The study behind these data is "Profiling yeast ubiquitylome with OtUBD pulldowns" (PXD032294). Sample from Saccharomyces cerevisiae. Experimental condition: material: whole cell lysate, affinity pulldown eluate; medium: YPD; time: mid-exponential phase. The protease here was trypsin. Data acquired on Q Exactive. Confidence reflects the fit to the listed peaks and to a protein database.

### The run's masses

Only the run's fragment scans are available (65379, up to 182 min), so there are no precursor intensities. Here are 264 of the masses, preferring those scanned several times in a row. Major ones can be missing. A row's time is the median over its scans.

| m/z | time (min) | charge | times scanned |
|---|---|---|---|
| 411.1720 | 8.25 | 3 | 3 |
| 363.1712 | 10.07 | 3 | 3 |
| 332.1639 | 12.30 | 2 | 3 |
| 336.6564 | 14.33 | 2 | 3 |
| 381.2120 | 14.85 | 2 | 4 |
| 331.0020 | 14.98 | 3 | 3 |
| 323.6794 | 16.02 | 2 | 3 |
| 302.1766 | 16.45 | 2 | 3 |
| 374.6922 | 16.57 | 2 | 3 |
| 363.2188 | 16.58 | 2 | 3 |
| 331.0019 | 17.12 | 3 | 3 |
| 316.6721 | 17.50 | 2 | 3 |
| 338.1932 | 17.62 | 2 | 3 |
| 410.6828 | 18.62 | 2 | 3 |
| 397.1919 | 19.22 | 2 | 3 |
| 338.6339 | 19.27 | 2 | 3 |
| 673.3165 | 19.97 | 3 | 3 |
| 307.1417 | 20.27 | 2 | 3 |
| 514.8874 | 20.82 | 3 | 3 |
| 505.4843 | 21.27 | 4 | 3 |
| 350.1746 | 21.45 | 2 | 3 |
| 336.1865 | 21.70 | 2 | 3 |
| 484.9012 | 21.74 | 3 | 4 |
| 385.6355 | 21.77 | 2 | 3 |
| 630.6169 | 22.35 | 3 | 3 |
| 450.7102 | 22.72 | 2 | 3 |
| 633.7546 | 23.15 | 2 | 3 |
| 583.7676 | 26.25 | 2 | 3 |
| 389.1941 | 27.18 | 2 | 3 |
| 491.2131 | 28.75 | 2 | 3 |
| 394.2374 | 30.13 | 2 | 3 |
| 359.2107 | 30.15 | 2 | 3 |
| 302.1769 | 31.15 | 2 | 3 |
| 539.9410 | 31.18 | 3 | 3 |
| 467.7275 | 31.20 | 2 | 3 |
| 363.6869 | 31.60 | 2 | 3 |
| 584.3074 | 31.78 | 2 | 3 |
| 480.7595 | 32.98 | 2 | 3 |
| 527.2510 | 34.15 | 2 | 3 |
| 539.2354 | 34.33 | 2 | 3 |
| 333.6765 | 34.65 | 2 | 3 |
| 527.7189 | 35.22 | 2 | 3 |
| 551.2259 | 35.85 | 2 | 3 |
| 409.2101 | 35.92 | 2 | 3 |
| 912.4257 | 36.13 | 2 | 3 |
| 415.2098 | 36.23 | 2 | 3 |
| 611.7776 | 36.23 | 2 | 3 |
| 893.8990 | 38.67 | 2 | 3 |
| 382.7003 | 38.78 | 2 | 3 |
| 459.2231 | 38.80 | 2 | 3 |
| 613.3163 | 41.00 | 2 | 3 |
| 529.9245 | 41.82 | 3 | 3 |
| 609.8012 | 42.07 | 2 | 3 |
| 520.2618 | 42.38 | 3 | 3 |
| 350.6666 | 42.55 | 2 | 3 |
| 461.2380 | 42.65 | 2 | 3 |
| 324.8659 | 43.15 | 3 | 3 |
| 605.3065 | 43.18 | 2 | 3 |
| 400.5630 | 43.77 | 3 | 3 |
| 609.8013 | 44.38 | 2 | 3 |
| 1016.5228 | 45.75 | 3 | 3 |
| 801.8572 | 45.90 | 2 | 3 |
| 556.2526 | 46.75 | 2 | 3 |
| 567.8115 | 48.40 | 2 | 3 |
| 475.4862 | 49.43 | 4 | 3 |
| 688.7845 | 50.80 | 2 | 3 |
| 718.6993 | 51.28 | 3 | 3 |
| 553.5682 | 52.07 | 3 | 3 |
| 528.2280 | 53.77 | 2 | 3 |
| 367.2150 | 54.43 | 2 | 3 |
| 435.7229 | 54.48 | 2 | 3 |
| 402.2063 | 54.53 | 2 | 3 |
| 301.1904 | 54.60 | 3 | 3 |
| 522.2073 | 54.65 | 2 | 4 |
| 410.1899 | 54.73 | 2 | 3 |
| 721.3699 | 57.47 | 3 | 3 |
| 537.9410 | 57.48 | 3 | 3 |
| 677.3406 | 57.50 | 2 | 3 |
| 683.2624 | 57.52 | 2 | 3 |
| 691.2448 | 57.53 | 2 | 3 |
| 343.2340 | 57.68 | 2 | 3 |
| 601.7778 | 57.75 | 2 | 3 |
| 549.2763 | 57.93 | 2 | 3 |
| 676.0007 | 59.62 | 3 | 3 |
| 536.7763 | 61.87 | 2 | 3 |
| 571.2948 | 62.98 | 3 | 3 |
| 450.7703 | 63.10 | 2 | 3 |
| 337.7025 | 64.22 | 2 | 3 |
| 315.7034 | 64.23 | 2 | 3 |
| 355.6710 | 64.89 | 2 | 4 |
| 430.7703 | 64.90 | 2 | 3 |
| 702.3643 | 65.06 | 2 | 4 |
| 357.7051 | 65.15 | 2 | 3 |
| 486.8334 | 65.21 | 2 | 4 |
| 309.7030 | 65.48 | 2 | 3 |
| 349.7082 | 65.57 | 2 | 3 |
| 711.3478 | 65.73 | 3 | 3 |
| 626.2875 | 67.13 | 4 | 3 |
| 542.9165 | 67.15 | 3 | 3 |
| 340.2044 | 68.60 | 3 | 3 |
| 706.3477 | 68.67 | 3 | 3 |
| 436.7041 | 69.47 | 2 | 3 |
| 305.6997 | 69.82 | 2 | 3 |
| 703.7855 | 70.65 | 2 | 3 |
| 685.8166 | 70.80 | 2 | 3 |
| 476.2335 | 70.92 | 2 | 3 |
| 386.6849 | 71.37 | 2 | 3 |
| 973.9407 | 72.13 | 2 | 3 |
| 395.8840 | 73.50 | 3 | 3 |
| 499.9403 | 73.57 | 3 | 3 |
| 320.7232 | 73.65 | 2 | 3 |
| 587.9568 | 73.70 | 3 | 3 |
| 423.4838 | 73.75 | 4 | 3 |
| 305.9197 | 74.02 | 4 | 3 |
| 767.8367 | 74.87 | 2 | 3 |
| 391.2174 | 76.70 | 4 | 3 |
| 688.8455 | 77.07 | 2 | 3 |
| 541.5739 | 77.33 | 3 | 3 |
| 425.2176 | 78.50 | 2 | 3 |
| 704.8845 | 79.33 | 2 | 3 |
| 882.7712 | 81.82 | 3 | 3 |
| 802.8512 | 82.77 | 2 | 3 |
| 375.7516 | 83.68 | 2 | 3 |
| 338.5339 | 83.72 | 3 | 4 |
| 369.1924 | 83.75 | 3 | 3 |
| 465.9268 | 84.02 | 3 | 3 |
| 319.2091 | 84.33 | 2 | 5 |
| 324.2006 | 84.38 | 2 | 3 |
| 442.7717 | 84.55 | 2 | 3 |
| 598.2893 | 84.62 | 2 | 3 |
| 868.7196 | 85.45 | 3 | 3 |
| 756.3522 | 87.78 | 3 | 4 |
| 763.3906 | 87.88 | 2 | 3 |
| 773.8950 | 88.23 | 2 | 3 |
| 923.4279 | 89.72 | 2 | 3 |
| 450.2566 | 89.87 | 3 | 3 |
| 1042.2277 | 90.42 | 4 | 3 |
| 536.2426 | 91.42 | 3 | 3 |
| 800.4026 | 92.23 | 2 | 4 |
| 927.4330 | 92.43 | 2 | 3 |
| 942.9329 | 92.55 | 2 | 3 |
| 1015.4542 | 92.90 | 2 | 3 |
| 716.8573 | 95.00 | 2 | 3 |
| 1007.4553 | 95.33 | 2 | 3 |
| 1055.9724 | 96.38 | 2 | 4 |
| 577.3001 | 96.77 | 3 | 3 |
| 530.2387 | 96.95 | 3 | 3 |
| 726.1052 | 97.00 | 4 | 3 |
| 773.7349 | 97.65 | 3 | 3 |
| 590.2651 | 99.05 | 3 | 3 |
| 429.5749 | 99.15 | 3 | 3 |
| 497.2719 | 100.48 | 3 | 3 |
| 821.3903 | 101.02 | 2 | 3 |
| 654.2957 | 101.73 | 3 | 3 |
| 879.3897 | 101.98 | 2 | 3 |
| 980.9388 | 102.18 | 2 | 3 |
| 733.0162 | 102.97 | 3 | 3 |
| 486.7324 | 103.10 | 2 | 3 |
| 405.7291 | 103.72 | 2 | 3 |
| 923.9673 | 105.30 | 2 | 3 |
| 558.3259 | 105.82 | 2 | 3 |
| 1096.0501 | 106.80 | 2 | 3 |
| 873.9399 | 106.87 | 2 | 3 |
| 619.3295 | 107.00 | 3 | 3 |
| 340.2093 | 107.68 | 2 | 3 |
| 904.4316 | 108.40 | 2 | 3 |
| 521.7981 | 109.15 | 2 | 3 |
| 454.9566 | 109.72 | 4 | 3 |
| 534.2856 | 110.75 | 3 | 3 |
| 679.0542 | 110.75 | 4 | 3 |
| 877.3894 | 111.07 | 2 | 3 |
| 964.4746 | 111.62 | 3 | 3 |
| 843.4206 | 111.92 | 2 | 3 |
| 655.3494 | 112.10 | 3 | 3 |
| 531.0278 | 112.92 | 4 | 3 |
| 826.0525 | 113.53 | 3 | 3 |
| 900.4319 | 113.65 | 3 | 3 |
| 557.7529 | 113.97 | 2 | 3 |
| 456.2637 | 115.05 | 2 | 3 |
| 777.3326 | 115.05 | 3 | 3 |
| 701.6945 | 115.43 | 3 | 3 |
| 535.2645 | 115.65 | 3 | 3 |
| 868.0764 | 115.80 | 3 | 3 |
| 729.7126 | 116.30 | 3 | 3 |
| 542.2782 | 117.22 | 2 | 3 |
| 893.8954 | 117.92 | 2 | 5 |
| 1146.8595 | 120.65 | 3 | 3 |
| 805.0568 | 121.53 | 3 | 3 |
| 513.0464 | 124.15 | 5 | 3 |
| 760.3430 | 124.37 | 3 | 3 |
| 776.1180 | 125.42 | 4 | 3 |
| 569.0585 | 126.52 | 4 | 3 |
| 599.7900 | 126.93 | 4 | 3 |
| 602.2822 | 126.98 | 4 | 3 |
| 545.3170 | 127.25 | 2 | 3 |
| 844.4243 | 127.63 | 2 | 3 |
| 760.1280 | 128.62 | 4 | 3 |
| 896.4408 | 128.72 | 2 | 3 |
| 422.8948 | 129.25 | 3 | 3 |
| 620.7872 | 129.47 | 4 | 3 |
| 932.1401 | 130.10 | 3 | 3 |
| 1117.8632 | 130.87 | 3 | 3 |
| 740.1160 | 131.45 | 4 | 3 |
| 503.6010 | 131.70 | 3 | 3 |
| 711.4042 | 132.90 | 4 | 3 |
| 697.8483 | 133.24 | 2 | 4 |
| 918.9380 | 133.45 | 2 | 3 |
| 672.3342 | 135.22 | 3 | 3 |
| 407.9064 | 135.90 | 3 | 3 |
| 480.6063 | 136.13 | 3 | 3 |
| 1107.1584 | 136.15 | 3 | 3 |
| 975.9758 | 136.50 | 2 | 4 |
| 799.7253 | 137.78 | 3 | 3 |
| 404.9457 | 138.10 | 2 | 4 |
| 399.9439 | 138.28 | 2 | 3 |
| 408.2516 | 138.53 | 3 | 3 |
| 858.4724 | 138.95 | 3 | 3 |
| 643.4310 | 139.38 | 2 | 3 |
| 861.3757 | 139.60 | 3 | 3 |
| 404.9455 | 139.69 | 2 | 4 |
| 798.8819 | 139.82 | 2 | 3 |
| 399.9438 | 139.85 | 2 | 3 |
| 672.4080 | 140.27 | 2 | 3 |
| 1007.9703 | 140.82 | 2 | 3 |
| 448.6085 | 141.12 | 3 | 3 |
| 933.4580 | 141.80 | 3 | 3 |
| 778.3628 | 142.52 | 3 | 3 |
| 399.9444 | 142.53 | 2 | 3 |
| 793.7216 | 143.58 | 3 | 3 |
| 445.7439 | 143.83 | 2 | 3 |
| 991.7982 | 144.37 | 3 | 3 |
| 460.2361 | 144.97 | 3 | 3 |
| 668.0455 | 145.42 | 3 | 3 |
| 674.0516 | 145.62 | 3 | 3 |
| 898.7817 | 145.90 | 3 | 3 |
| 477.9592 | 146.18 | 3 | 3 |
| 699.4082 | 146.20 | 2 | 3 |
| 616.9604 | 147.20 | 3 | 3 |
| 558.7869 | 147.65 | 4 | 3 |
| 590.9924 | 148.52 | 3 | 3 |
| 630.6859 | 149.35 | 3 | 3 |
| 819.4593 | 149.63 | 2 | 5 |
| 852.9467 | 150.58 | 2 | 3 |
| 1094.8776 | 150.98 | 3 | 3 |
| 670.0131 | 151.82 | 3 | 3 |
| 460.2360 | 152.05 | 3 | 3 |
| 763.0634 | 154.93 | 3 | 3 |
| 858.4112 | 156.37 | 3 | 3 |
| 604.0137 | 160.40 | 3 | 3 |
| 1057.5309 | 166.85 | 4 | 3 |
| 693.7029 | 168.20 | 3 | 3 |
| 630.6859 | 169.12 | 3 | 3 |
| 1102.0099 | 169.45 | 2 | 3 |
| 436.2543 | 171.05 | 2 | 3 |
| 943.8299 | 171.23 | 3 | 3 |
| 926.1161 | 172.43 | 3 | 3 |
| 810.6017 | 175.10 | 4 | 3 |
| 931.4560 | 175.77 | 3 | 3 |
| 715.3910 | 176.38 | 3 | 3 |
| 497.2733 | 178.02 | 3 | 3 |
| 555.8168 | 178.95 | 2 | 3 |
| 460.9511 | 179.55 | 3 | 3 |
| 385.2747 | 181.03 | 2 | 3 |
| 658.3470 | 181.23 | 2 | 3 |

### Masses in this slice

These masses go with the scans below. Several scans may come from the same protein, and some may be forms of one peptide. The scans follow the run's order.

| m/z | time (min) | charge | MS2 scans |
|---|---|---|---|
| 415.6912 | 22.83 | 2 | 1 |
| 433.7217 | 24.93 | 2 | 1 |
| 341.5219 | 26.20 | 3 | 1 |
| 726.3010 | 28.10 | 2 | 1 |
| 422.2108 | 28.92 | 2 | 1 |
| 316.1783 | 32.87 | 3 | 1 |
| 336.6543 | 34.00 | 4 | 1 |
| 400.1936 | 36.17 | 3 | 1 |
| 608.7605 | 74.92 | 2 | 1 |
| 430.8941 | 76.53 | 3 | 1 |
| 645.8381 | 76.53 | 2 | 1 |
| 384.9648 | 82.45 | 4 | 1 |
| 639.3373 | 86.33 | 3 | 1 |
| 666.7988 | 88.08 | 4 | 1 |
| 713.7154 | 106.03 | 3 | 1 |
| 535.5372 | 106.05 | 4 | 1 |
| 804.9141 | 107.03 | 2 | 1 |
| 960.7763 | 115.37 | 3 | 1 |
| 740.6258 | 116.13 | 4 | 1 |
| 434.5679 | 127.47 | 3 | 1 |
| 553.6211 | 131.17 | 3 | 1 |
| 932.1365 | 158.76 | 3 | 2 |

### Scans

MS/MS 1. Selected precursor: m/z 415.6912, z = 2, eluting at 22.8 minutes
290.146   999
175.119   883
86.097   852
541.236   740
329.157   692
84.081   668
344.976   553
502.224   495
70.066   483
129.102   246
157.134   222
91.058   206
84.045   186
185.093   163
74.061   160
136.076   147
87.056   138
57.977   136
Peptide matches:
#1 QSSTHDR, 0.80
#2 none of these, 0.20
Protein: GTP-binding protein YPT53 (YPT53, P36019), if the peptide is right
Ions assigned:
immonium T	74.061
immonium Q-17	84.045
y_1	175.119
y_2	290.146
b_5	541.236

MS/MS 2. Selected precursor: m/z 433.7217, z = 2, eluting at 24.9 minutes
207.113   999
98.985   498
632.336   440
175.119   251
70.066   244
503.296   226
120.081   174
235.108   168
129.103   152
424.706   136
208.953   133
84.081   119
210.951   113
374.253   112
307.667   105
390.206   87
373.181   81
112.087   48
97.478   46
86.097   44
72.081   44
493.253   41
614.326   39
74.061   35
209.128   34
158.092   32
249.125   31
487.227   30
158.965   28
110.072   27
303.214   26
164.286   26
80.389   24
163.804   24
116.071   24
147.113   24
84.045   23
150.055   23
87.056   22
Peptide matches:
#1 SFEEAKR, 0.99
Protein: Phosphoserine aminotransferase (SER1, P33330)
Ions assigned:
immonium E-18	84.045
immonium K-17	84.081
immonium R-17	112.087
immonium F	120.081
y_1-17	158.092
y_1	175.119
a_2	207.113
b_2	235.108
y_2	303.214
y_5-18^2+	307.667
y_3	374.253
y_6^2+	390.206
y_4	503.296
y_5-18	614.326
y_5	632.336

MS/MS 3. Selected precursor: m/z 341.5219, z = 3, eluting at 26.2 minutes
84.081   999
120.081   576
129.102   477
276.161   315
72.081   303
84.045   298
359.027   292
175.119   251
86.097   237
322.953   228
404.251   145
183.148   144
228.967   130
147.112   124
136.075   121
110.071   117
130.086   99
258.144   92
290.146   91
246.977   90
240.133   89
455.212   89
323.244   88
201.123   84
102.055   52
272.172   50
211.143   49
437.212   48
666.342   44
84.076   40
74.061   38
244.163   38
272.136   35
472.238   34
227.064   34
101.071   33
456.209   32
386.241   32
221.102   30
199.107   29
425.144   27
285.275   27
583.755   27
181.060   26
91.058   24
Peptide matches:
#1 KVEDFKEK, 0.99
Protein: Mitochondrial import inner membrane translocase subunit TIM44 (TIM44, Q01852)
Ions assigned:
immonium V	72.081
y_1^2+	74.061
immonium E-18	84.045
immonium K-17	84.081
immonium E	102.055
immonium F	120.081
y_1-18	129.102
y_1-17	130.086
y_1	147.112
b_2-17	211.143
y_2-18	258.144
y_4^2+	276.161
y_3-18	386.241
y_3	404.251
b_4-17	455.212
b_4	472.238
y_5	666.342

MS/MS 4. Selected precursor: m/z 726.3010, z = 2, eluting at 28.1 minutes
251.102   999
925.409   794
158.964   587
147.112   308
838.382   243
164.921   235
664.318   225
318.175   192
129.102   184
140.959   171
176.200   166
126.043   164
Peptide matches:
#1 DYTM[Oxidation]SSSTASSGNK, 0.90
Protein: Magnesium transporter ALR1 (ALR1, Q08269)
Ions assigned:
y_1-18	129.102
y_1	147.112
a_2	251.102
y_3	318.175
y_7	664.318
y_9	838.382
y_10	925.409

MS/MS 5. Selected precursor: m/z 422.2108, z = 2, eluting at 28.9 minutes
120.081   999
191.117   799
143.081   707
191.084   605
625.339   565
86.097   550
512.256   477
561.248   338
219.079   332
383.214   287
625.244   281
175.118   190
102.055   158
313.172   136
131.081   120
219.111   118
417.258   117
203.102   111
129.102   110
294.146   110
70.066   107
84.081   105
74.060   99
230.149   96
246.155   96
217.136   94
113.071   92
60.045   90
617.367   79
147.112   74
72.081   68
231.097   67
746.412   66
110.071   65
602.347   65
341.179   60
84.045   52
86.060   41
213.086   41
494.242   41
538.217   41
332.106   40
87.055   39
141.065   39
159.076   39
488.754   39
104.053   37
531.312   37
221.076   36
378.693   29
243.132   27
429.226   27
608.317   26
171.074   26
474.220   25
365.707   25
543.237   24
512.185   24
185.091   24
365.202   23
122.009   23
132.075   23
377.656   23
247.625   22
Peptide matches:
#1 SMIEHAR, 0.99
Protein: Proteasome subunit alpha type-5 (PUP2, P32379)
Ions assigned:
a_1	60.045
immonium E-18	84.045
immonium L/I	86.097
immonium E	102.055
immonium M	104.053
immonium H	110.071
y_1	175.118
a_2	191.084
b_2	219.079
y_2	246.155
y_4-18^2+	247.625
y_5^2+	313.172
y_3-18	365.202
y_6^2+	378.693
y_3	383.214
y_4-18	494.242
y_4	512.256
y_5-17	608.317
y_5	625.339

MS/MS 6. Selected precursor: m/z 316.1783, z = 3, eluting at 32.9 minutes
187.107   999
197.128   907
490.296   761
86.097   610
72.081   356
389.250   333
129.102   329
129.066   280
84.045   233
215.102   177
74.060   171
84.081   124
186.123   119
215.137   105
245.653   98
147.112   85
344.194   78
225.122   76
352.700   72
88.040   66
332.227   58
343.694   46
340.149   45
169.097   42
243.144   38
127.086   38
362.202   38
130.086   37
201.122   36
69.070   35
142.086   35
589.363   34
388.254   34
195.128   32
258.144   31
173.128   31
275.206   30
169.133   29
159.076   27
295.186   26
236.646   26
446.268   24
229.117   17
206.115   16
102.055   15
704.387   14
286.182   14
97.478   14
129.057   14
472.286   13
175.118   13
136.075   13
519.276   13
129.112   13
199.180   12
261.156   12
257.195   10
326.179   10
Peptide matches:
#1 EIDVTGGKK, 0.99
Protein: Small ribosomal subunit protein eS7B (RPS7B, P48164)
Ions assigned:
immonium V	72.081
y_1^2+	74.060
immonium E-18	84.045
immonium K-17	84.081
immonium L/I	86.097
immonium D	88.040
a_1	102.055
y_1-18	129.102
y_1-17	130.086
y_1	147.112
internal TG	159.076
internal VT-28	173.128
internal GK	186.123
internal DV-28	187.107
y_4^2+	195.128
y_6^3+	197.128
internal VT	201.122
internal DV	215.102
a_2	215.137
b_2-18	225.122
internal ID	229.117
y_5-18^2+	236.646
internal GGK	243.144
y_5^2+	245.653
y_2-18	257.195
internal VTG	258.144
y_2	275.206
y_6-18^2+	286.182
y_6^2+	295.186
y_3	332.227
b_3-18	340.149
y_7-18^2+	343.694
internal TGGK	344.194
y_7^2+	352.700
y_4	389.250
y_5-18	472.286
y_5	490.296
y_6	589.363
y_7	704.387

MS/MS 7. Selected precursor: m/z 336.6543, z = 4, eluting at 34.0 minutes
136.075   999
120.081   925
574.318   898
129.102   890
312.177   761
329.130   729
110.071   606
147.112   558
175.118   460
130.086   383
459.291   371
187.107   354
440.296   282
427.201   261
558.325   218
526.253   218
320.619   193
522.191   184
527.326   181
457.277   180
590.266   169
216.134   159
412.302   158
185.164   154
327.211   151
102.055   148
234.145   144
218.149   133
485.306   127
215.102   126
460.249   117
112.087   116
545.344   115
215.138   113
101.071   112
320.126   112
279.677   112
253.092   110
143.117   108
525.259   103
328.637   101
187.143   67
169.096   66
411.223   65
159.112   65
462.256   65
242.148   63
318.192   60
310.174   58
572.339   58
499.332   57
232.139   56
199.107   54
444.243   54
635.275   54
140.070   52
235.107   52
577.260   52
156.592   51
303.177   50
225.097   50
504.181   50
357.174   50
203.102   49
Peptide matches:
#1 TEDHTGLYDHR, 0.90
Protein: Magnesium transporter ALR1 (ALR1, Q08269)
Ions assigned:
immonium E	102.055
immonium H	110.071
immonium R-17	112.087
immonium Y	136.075
y_2^2+	156.592
y_1	175.118
a_2	203.102
y_2	312.177
y_3	427.201
y_4	590.266

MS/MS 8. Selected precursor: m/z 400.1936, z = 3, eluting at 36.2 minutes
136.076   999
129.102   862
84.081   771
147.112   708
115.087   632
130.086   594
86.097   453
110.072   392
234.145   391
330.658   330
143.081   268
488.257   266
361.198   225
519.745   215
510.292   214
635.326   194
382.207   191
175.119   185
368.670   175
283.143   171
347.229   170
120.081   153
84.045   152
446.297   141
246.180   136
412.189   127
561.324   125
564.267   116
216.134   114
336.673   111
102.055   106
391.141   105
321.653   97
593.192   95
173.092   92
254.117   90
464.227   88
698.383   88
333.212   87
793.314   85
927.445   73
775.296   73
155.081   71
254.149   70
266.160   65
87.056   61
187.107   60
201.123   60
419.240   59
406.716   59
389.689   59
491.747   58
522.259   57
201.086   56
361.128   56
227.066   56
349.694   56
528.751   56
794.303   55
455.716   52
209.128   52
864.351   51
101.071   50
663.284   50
Peptide matches:
#1 AAEDNHDLSVK, 0.99
Protein: Protein EFR3 (EFR3, Q03653)
Ions assigned:
immonium E-18	84.045
immonium K-17	84.081
immonium L/I	86.097
immonium N	87.056
immonium E	102.055
immonium H	110.072
a_2	115.087
y_1-18	129.102
y_1-17	130.086
b_2	143.081
y_1	147.112
y_2	246.180
y_3	333.212
y_6^2+	349.694
y_7^2+	406.716
y_4	446.297
y_8-17^2+	455.716
y_8^2+	464.227
y_9-18^2+	519.745
y_9^2+	528.751
y_5	561.324
y_10^2+	564.267
y_6	698.383
y_8	927.445

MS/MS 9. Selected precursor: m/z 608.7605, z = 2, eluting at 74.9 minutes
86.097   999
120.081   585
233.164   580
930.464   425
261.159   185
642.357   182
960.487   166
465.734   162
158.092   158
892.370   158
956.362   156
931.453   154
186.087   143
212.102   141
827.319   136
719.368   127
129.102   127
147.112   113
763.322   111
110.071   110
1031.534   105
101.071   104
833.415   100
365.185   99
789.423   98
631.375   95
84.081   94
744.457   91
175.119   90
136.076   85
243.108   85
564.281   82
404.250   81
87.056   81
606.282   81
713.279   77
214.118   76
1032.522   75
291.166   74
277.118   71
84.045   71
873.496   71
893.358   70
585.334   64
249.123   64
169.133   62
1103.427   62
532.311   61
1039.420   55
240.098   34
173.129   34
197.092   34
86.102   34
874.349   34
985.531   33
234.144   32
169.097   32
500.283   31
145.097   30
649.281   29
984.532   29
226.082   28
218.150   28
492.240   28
Peptide matches:
#1 IFENC[Methylthio]AQM[Oxidation]AK, 0.99
Protein: C-22 sterol desaturase ERG5 (ERG5, P54781)
Ions assigned:
immonium E-18	84.045
immonium K-17	84.081
immonium L/I	86.097
immonium N	87.056
immonium Q	101.071
immonium F	120.081
y_1-18	129.102
y_1	147.112
y_2	218.150
a_2	233.164
internal FE-28	249.123
b_2	261.159
internal FE	277.118
y_3	365.185
y_5-64	500.283
y_5	564.281
y_6-64	649.281
y_6	713.279
y_7-64	763.322
y_7	827.319
y_8	956.362
y_9	1103.427
Likely also present: VNQELVQLGSK (2+, m/z 607.84): b_2 214.118, y_2 234.144, y_3 291.166, y_4 404.250, y_5 532.311, y_6 631.375, y_7 744.457, y_8 873.496

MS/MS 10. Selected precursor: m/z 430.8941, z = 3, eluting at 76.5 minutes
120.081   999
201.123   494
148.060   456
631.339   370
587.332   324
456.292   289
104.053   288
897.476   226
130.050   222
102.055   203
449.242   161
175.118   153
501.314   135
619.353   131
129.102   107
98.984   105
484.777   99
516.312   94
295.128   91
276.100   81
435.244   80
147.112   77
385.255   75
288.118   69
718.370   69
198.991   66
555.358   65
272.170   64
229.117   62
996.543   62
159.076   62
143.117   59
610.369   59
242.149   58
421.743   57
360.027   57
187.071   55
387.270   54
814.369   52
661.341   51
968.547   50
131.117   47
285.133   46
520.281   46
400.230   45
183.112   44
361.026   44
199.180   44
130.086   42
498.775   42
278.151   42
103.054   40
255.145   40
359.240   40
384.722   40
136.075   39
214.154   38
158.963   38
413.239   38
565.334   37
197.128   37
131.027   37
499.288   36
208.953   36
Peptide matches:
#1 KRDPITGEVFE, 0.99
Protein: C-22 sterol desaturase ERG5 (ERG5, P54781)
Ions assigned:
immonium E	102.055
immonium F	120.081
y_1-18	130.050
y_1	148.060
internal TGE	288.118
y_2	295.128
b_7^2+	384.722
b_3	400.230
b_8^2+	449.242
b_9^2+	498.775
b_5	610.369
b_8	897.476
a_9	968.547
b_9	996.543

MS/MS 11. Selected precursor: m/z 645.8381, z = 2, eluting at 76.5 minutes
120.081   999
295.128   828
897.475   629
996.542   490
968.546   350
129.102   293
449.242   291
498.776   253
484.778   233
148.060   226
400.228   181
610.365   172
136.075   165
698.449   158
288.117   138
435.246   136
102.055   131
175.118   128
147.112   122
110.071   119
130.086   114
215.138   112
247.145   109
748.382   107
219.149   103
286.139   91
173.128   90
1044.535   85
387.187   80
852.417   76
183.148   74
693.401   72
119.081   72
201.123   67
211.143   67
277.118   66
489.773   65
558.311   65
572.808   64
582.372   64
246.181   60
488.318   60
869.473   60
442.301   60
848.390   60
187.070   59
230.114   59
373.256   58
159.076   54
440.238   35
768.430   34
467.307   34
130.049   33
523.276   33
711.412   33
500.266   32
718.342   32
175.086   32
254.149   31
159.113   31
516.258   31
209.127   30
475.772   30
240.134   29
The same neutral mass as scan 10, at another charge and at about the same time. The peaks in common include that scan's b_3, b_5, b_8, b_8^2+, b_9, b_9^2+, y_1 and y_2.
Peptide matches:
#1 KRDPITGEVFE, 0.99
Protein: C-22 sterol desaturase ERG5 (ERG5, P54781)
Ions assigned:
immonium E	102.055
immonium F	120.081
y_1-18	130.049
y_1	148.060
internal TG	159.076
internal PI-28	183.148
internal GE	187.070
internal PI	211.143
internal IT	215.138
internal VF-28	219.149
internal VF	247.145
y_2-18	277.118
internal GEV	286.139
internal TGE	288.117
y_2	295.128
internal TGEV	387.187
b_3	400.228
b_8-18^2+	440.238
b_8^2+	449.242
b_9-18^2+	489.773
b_9^2+	498.776
a_5	582.372
b_5	610.365
b_6-18	693.401
b_6	711.412
b_7	768.430
b_8	897.475
a_9	968.546
b_9	996.542

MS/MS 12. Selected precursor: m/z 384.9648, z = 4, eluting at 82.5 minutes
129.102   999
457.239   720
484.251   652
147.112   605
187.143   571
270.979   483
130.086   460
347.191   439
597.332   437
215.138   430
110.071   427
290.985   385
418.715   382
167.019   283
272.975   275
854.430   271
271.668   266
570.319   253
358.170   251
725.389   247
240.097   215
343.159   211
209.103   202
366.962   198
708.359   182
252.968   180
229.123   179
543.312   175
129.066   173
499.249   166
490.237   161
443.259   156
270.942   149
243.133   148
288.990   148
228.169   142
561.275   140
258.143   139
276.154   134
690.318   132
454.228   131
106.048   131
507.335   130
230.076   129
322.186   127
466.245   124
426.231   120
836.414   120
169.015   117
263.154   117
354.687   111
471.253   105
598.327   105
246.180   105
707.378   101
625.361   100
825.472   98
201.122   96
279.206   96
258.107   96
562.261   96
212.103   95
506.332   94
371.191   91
Peptide matches:
#1 VKNDLLEQLHAEK, 0.99
Protein: Ribose-5-phosphate isomerase (RKI1, Q12189)
Ions assigned:
immonium H	110.071
y_1-18	129.102
y_1-17	130.086
y_1	147.112
internal HA	209.103
internal LE-28	215.138
b_2	228.169
b_4^2+	229.123
internal ND	230.076
internal EQ-18	240.097
internal LE	243.133
internal EQ	258.107
y_2-18	258.143
y_2	276.154
internal LHA	322.186
internal NDL	343.159
y_3	347.191
y_6-17^2+	354.687
internal KND	358.170
internal LEQ	371.191
y_7-18^2+	418.715
b_4	457.239
y_4-18	466.245
internal KNDL	471.253
y_4	484.251
b_5	570.319
y_5	597.332
y_6-18	707.378
y_6-17	708.359
y_6	725.389
y_7-18	836.414
y_7	854.430

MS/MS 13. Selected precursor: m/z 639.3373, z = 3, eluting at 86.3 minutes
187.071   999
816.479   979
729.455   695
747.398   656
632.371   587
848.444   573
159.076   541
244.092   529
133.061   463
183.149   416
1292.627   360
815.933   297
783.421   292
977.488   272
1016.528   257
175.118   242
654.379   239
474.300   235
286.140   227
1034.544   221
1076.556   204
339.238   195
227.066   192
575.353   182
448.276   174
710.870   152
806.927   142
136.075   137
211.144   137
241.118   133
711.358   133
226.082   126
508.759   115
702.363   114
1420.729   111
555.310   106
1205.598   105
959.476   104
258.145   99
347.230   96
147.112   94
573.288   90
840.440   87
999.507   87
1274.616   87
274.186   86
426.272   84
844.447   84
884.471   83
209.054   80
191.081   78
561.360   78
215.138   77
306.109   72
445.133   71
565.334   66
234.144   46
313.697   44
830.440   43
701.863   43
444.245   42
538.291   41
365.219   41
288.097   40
Peptide matches:
#1 DAVPIKSEVETN[Deamidated]GTSIVR, 0.99
Protein: Tricalbin-2 (TCB2, P48231)
Ions assigned:
a_2	159.076
y_1	175.118
internal PI-28	183.149
b_2	187.071
internal PI	211.144
a_3	258.145
y_2	274.186
b_3	286.140
internal PIK	339.238
internal PIKS	426.272
internal KSEV	444.245
y_4	474.300
internal PIKSE	555.310
y_5	575.353
y_6	632.371
internal PIKSEV	654.379
y_13-18^2+	701.863
y_13^2+	710.870
y_7	747.398
y_15-18^2+	806.927
y_15^2+	815.933
y_8-18	830.440
b_8	840.440
y_8	848.444
y_9-18	959.476
y_9	977.488
y_10	1076.556
y_11	1205.598
y_12-18	1274.616
y_12	1292.627
y_13	1420.729

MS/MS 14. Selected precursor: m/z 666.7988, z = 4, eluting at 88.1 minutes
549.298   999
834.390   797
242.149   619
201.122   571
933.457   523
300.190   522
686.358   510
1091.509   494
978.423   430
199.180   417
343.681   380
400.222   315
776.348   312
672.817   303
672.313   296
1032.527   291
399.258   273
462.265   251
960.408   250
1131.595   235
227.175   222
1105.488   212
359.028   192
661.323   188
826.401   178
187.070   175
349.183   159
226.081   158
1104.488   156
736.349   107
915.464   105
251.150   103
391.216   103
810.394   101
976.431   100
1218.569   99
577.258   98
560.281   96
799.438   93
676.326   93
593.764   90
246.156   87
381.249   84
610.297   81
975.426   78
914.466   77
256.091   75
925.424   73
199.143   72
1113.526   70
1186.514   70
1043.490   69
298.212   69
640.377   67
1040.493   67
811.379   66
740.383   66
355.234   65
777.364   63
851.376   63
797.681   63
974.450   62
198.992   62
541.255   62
Peptide matches:
#1 TATGENQNDDFKDANEDLHSLSSR, 0.90
Protein: Protein EFR3 (EFR3, Q03653)
Ions assigned:
y_6^2+	343.681
y_3	349.183
y_7-18^2+	391.216
y_7^2+	400.222
y_4	462.265
y_5	549.298
y_12^2+	672.313
y_12^2+ 13C	672.817
y_6	686.358
y_13^2+	736.349
y_21^3+	797.681
y_7	799.438
y_8	914.466

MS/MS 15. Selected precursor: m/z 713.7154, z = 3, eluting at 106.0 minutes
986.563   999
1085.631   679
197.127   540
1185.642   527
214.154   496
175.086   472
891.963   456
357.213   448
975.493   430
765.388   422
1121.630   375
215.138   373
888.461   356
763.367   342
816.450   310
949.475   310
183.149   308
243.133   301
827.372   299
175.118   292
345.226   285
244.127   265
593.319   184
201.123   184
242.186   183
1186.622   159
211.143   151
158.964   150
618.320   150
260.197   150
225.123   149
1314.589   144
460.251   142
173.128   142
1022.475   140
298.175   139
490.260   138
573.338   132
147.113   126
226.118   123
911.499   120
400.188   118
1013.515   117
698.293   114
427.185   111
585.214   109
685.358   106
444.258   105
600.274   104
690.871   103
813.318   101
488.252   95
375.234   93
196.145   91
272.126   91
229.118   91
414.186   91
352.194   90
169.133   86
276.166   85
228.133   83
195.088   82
Peptide matches:
#1 IKDPDEENIVGLDKIDVAR, 0.99
Protein: Protein EFR3 (EFR3, Q03653)
Ions assigned:
y_1	175.118
b_2	242.186
y_3	345.226
b_3	357.213
b_7^2+	414.186
y_4	460.251
y_5	573.338
internal PDEEN	585.214
internal PDEENI	698.293
y_7	816.450
b_7	827.372
y_16^2+	891.963
y_17^2+	949.475
y_9	986.563
y_18^2+	1013.515
y_10	1085.631

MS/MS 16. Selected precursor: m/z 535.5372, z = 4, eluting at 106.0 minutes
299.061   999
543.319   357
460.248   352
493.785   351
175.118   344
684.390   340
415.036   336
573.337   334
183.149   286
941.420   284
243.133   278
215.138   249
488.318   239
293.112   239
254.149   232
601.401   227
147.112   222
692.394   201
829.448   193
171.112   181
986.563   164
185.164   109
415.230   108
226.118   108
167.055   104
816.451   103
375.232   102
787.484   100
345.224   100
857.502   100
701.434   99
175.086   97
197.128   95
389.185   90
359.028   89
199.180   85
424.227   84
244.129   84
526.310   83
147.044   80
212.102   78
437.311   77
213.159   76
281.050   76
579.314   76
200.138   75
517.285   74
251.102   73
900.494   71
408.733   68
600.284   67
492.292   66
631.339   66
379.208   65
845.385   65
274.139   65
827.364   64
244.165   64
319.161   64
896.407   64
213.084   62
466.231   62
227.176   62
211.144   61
Same neutral mass as scan 15, at another charge and at about the same time. The peaks in common include that scan's y_1, y_3, y_4, y_5, y_7 and y_9.
Peptide matches:
#1 IKDPDEENIVGLDKIDVAR, 0.99
Protein: Protein EFR3 (EFR3, Q03653)
Ions assigned:
y_1	175.118
y_3	345.224
y_7^2+	408.733
y_4	460.248
y_9^2+	493.785
y_10^2+	543.319
y_5	573.337
y_6	701.434
y_7	816.451
b_8	941.420
y_9	986.563

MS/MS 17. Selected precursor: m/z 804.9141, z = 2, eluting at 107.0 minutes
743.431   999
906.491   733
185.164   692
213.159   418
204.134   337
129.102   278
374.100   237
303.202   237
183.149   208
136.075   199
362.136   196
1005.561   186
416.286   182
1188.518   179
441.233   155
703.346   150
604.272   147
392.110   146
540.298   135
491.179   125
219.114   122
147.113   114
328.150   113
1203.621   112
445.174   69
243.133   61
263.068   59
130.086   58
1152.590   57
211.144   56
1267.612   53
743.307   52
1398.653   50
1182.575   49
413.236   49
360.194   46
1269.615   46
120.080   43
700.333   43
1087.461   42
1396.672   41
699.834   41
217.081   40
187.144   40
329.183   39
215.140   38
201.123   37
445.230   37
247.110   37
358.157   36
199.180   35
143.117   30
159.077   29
Peptide matches: none found

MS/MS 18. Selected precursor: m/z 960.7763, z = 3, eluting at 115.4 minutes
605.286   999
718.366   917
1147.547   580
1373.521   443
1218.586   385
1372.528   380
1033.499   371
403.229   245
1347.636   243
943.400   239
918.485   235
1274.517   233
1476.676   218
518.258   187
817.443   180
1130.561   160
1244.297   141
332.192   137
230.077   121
Peptide matches:
#1 QNKFDNSIDDNIEEANDTVISDANAK, 0.90
Protein: Protein EFR3 (EFR3, Q03653)
Ions assigned:
internal DN	230.077
y_3	332.192
y_4	403.229
y_5	518.258
y_6	605.286
y_7	718.366
y_8	817.443
y_9	918.485
y_10	1033.499
y_11	1147.547
y_12	1218.586
b_11-17	1274.517
y_13	1347.636
y_14	1476.676

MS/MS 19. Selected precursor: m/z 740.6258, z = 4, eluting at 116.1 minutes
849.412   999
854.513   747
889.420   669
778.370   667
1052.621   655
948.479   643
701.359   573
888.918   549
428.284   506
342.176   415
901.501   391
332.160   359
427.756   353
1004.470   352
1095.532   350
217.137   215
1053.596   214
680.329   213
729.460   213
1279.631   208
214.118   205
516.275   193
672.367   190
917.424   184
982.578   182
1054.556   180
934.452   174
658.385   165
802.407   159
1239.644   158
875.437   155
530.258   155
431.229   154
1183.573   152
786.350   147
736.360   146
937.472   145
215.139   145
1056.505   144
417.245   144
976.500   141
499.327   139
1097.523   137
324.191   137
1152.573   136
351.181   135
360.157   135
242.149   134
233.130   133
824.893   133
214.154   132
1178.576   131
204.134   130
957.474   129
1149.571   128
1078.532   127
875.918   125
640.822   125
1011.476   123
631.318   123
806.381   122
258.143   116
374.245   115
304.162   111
Peptide matches:
#1 [Acetyl]-SLEREEPQHFGAGPAQMPTPVLQQAAK, 0.90
Protein: Phosphoserine aminotransferase (SER1, P33330)
Ions assigned:
a_2	215.139
y_4	417.245
y_8^2+	427.756
y_6	658.385
prec-17^4+	736.360
b_6	786.350
b_15^2+	824.893
y_8	854.513
b_16^2+	888.918
b_16^2+ 13C	889.420
b_8	1011.476
y_10	1052.621

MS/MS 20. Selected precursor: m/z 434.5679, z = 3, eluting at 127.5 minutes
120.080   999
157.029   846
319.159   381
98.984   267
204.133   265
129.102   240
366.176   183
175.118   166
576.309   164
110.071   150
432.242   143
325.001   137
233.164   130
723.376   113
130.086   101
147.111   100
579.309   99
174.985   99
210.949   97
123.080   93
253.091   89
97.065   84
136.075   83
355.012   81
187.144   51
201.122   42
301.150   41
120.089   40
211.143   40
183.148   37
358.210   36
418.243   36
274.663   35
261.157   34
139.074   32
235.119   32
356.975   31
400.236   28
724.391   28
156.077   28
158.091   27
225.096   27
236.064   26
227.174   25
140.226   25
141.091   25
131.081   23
Peptide matches:
#1 LDHPLFFLN[Deamidated]GK, 0.99
Protein: Serine/threonine-protein kinase Haspin homolog ALK1 (ALK1, P43633)
Ions assigned:
immonium H	110.071
immonium F	120.080
y_1-18	129.102
y_1-17	130.086
y_1	147.111
internal PL-28	183.148
a_2	201.122
y_2	204.133
internal PL	211.143
internal DH-28	225.096
internal LF-28	233.164
internal HP	235.119
internal DH	253.091
internal LF	261.157
y_3-18	301.150
y_3	319.159
internal PLF	358.210
b_3	366.176
y_4	432.242
b_5	576.309
y_5	579.309
b_6	723.376

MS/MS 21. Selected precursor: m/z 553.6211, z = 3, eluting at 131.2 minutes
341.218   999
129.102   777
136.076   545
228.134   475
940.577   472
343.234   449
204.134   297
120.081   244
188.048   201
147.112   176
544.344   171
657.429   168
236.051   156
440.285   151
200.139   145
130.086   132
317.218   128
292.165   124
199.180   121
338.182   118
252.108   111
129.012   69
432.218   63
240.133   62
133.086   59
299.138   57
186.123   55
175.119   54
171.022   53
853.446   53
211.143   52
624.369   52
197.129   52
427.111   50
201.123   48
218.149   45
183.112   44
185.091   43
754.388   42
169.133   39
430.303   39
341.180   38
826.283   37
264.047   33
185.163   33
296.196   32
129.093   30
Peptide matches:
#1 NC[Methylthio]YYKPSVLNLIGK selected as M+1, 0.99
Protein: Tricalbin-2 (TCB2, P48231)
Ions assigned:
y_1-18	129.102
y_1-17	130.086
immonium Y	136.076
y_1	147.112
y_2-18	186.123
y_2	204.134
a_2	236.051
b_2	264.047
y_3	317.218
internal LNL	341.218
b_3	427.111
y_4	430.303
internal VLNL	440.285
y_5	544.344
internal PSVLNL	624.369
y_6	657.429
y_9	940.577

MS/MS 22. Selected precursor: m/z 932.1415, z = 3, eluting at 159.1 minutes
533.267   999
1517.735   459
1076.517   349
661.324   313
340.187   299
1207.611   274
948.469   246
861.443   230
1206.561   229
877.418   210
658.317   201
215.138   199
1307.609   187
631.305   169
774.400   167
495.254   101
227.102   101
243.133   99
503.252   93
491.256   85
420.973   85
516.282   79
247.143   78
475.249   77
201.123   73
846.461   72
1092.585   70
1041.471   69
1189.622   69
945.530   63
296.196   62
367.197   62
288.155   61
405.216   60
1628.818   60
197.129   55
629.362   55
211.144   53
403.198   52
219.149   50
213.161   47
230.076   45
Peptide matches:
#1 VFSSILPELYQPLTEESSLQPSSSR, 0.90
Protein: Oxidant-induced cell-cycle arrest protein 5 (OCA5, P38738)
Ions assigned:
internal LT-18	197.129
internal SI	201.123
internal LP	211.144
internal LT	215.138
a_2	219.149
internal PE	227.102
internal EL	243.133
b_2	247.143
internal SSI	288.155
internal LPE	340.187
b_4-18	403.198
internal PELY	503.252
b_5-18	516.282
y_5	533.267
b_6-18	629.362
internal PELYQ	631.305
y_6	661.324
y_7	774.400
y_8	861.443
y_9	948.469
y_11	1206.561
y_12	1307.609
y_14	1517.735

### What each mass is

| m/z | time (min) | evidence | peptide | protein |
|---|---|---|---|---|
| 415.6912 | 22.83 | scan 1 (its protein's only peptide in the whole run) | QSSTHDR (uncertain) | YPT53, if the peptide is right (rests on one peptide) |
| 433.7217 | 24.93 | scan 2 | SFEEAKR | SER1 |
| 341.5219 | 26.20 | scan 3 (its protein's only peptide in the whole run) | KVEDFKEK | TIM44 (rests on one peptide) |
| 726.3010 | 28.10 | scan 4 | DYTM[Oxidation]SSSTASSGNK | ALR1 |
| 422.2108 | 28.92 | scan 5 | SMIEHAR | PUP2 |
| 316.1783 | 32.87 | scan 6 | EIDVTGGKK | RPS7B |
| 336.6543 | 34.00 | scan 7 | TEDHTGLYDHR | ALR1 |
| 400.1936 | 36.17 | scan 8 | AAEDNHDLSVK | EFR3 |
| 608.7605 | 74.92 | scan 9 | IFENC[Methylthio]AQM[Oxidation]AK | ERG5 |
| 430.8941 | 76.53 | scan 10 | KRDPITGEVFE | ERG5 |
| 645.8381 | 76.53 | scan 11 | KRDPITGEVFE | ERG5 |
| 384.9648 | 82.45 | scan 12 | VKNDLLEQLHAEK | RKI1 |
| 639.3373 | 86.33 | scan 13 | DAVPIKSEVETN[Deamidated]GTSIVR | TCB2 |
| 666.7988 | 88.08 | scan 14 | TATGENQNDDFKDANEDLHSLSSR | EFR3 |
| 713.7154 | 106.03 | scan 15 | IKDPDEENIVGLDKIDVAR | EFR3 |
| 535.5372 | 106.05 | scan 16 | IKDPDEENIVGLDKIDVAR | EFR3 |
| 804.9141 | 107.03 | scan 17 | unassigned | - |
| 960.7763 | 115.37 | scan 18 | QNKFDNSIDDNIEEANDTVISDANAK | EFR3 |
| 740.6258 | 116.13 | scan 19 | [Acetyl]-SLEREEPQHFGAGPAQMPTPVLQQAAK | SER1 |
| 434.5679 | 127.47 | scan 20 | LDHPLFFLN[Deamidated]GK | ALK1 |
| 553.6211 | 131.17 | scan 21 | NC[Methylthio]YYKPSVLNLIGK selected as M+1 | TCB2 |
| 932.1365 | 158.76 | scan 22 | VFSSILPELYQPLTEESSLQPSSSR | OCA5 |

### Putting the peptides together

- Scans 2 and 19: 2 peptides of Phosphoserine aminotransferase (SER1, P33330). These scans cover residues 2-28 and 117-123 of its 395 residues.
- Scans 4 and 7: 2 peptides of Magnesium transporter ALR1 (ALR1, Q08269). These scans cover residues 29-39 and 153-166 of its 859 residues.
- Scans 8, 14, 15, 16 and 18: 4 peptides of Protein EFR3 (EFR3, Q03653). These scans cover residues 239-249, 605-630, 706-724 and 752-775 of its 782 residues.
- Scans 9, 10 and 11: 2 peptides of C-22 sterol desaturase ERG5 (ERG5, P54781). These scans cover residues 274-283 and 528-538 of its 538 residues.
- Scans 13 and 21: 2 peptides of Tricalbin-2 (TCB2, P48231). These scans cover residues 33-50 and 941-954 of its 1178 residues.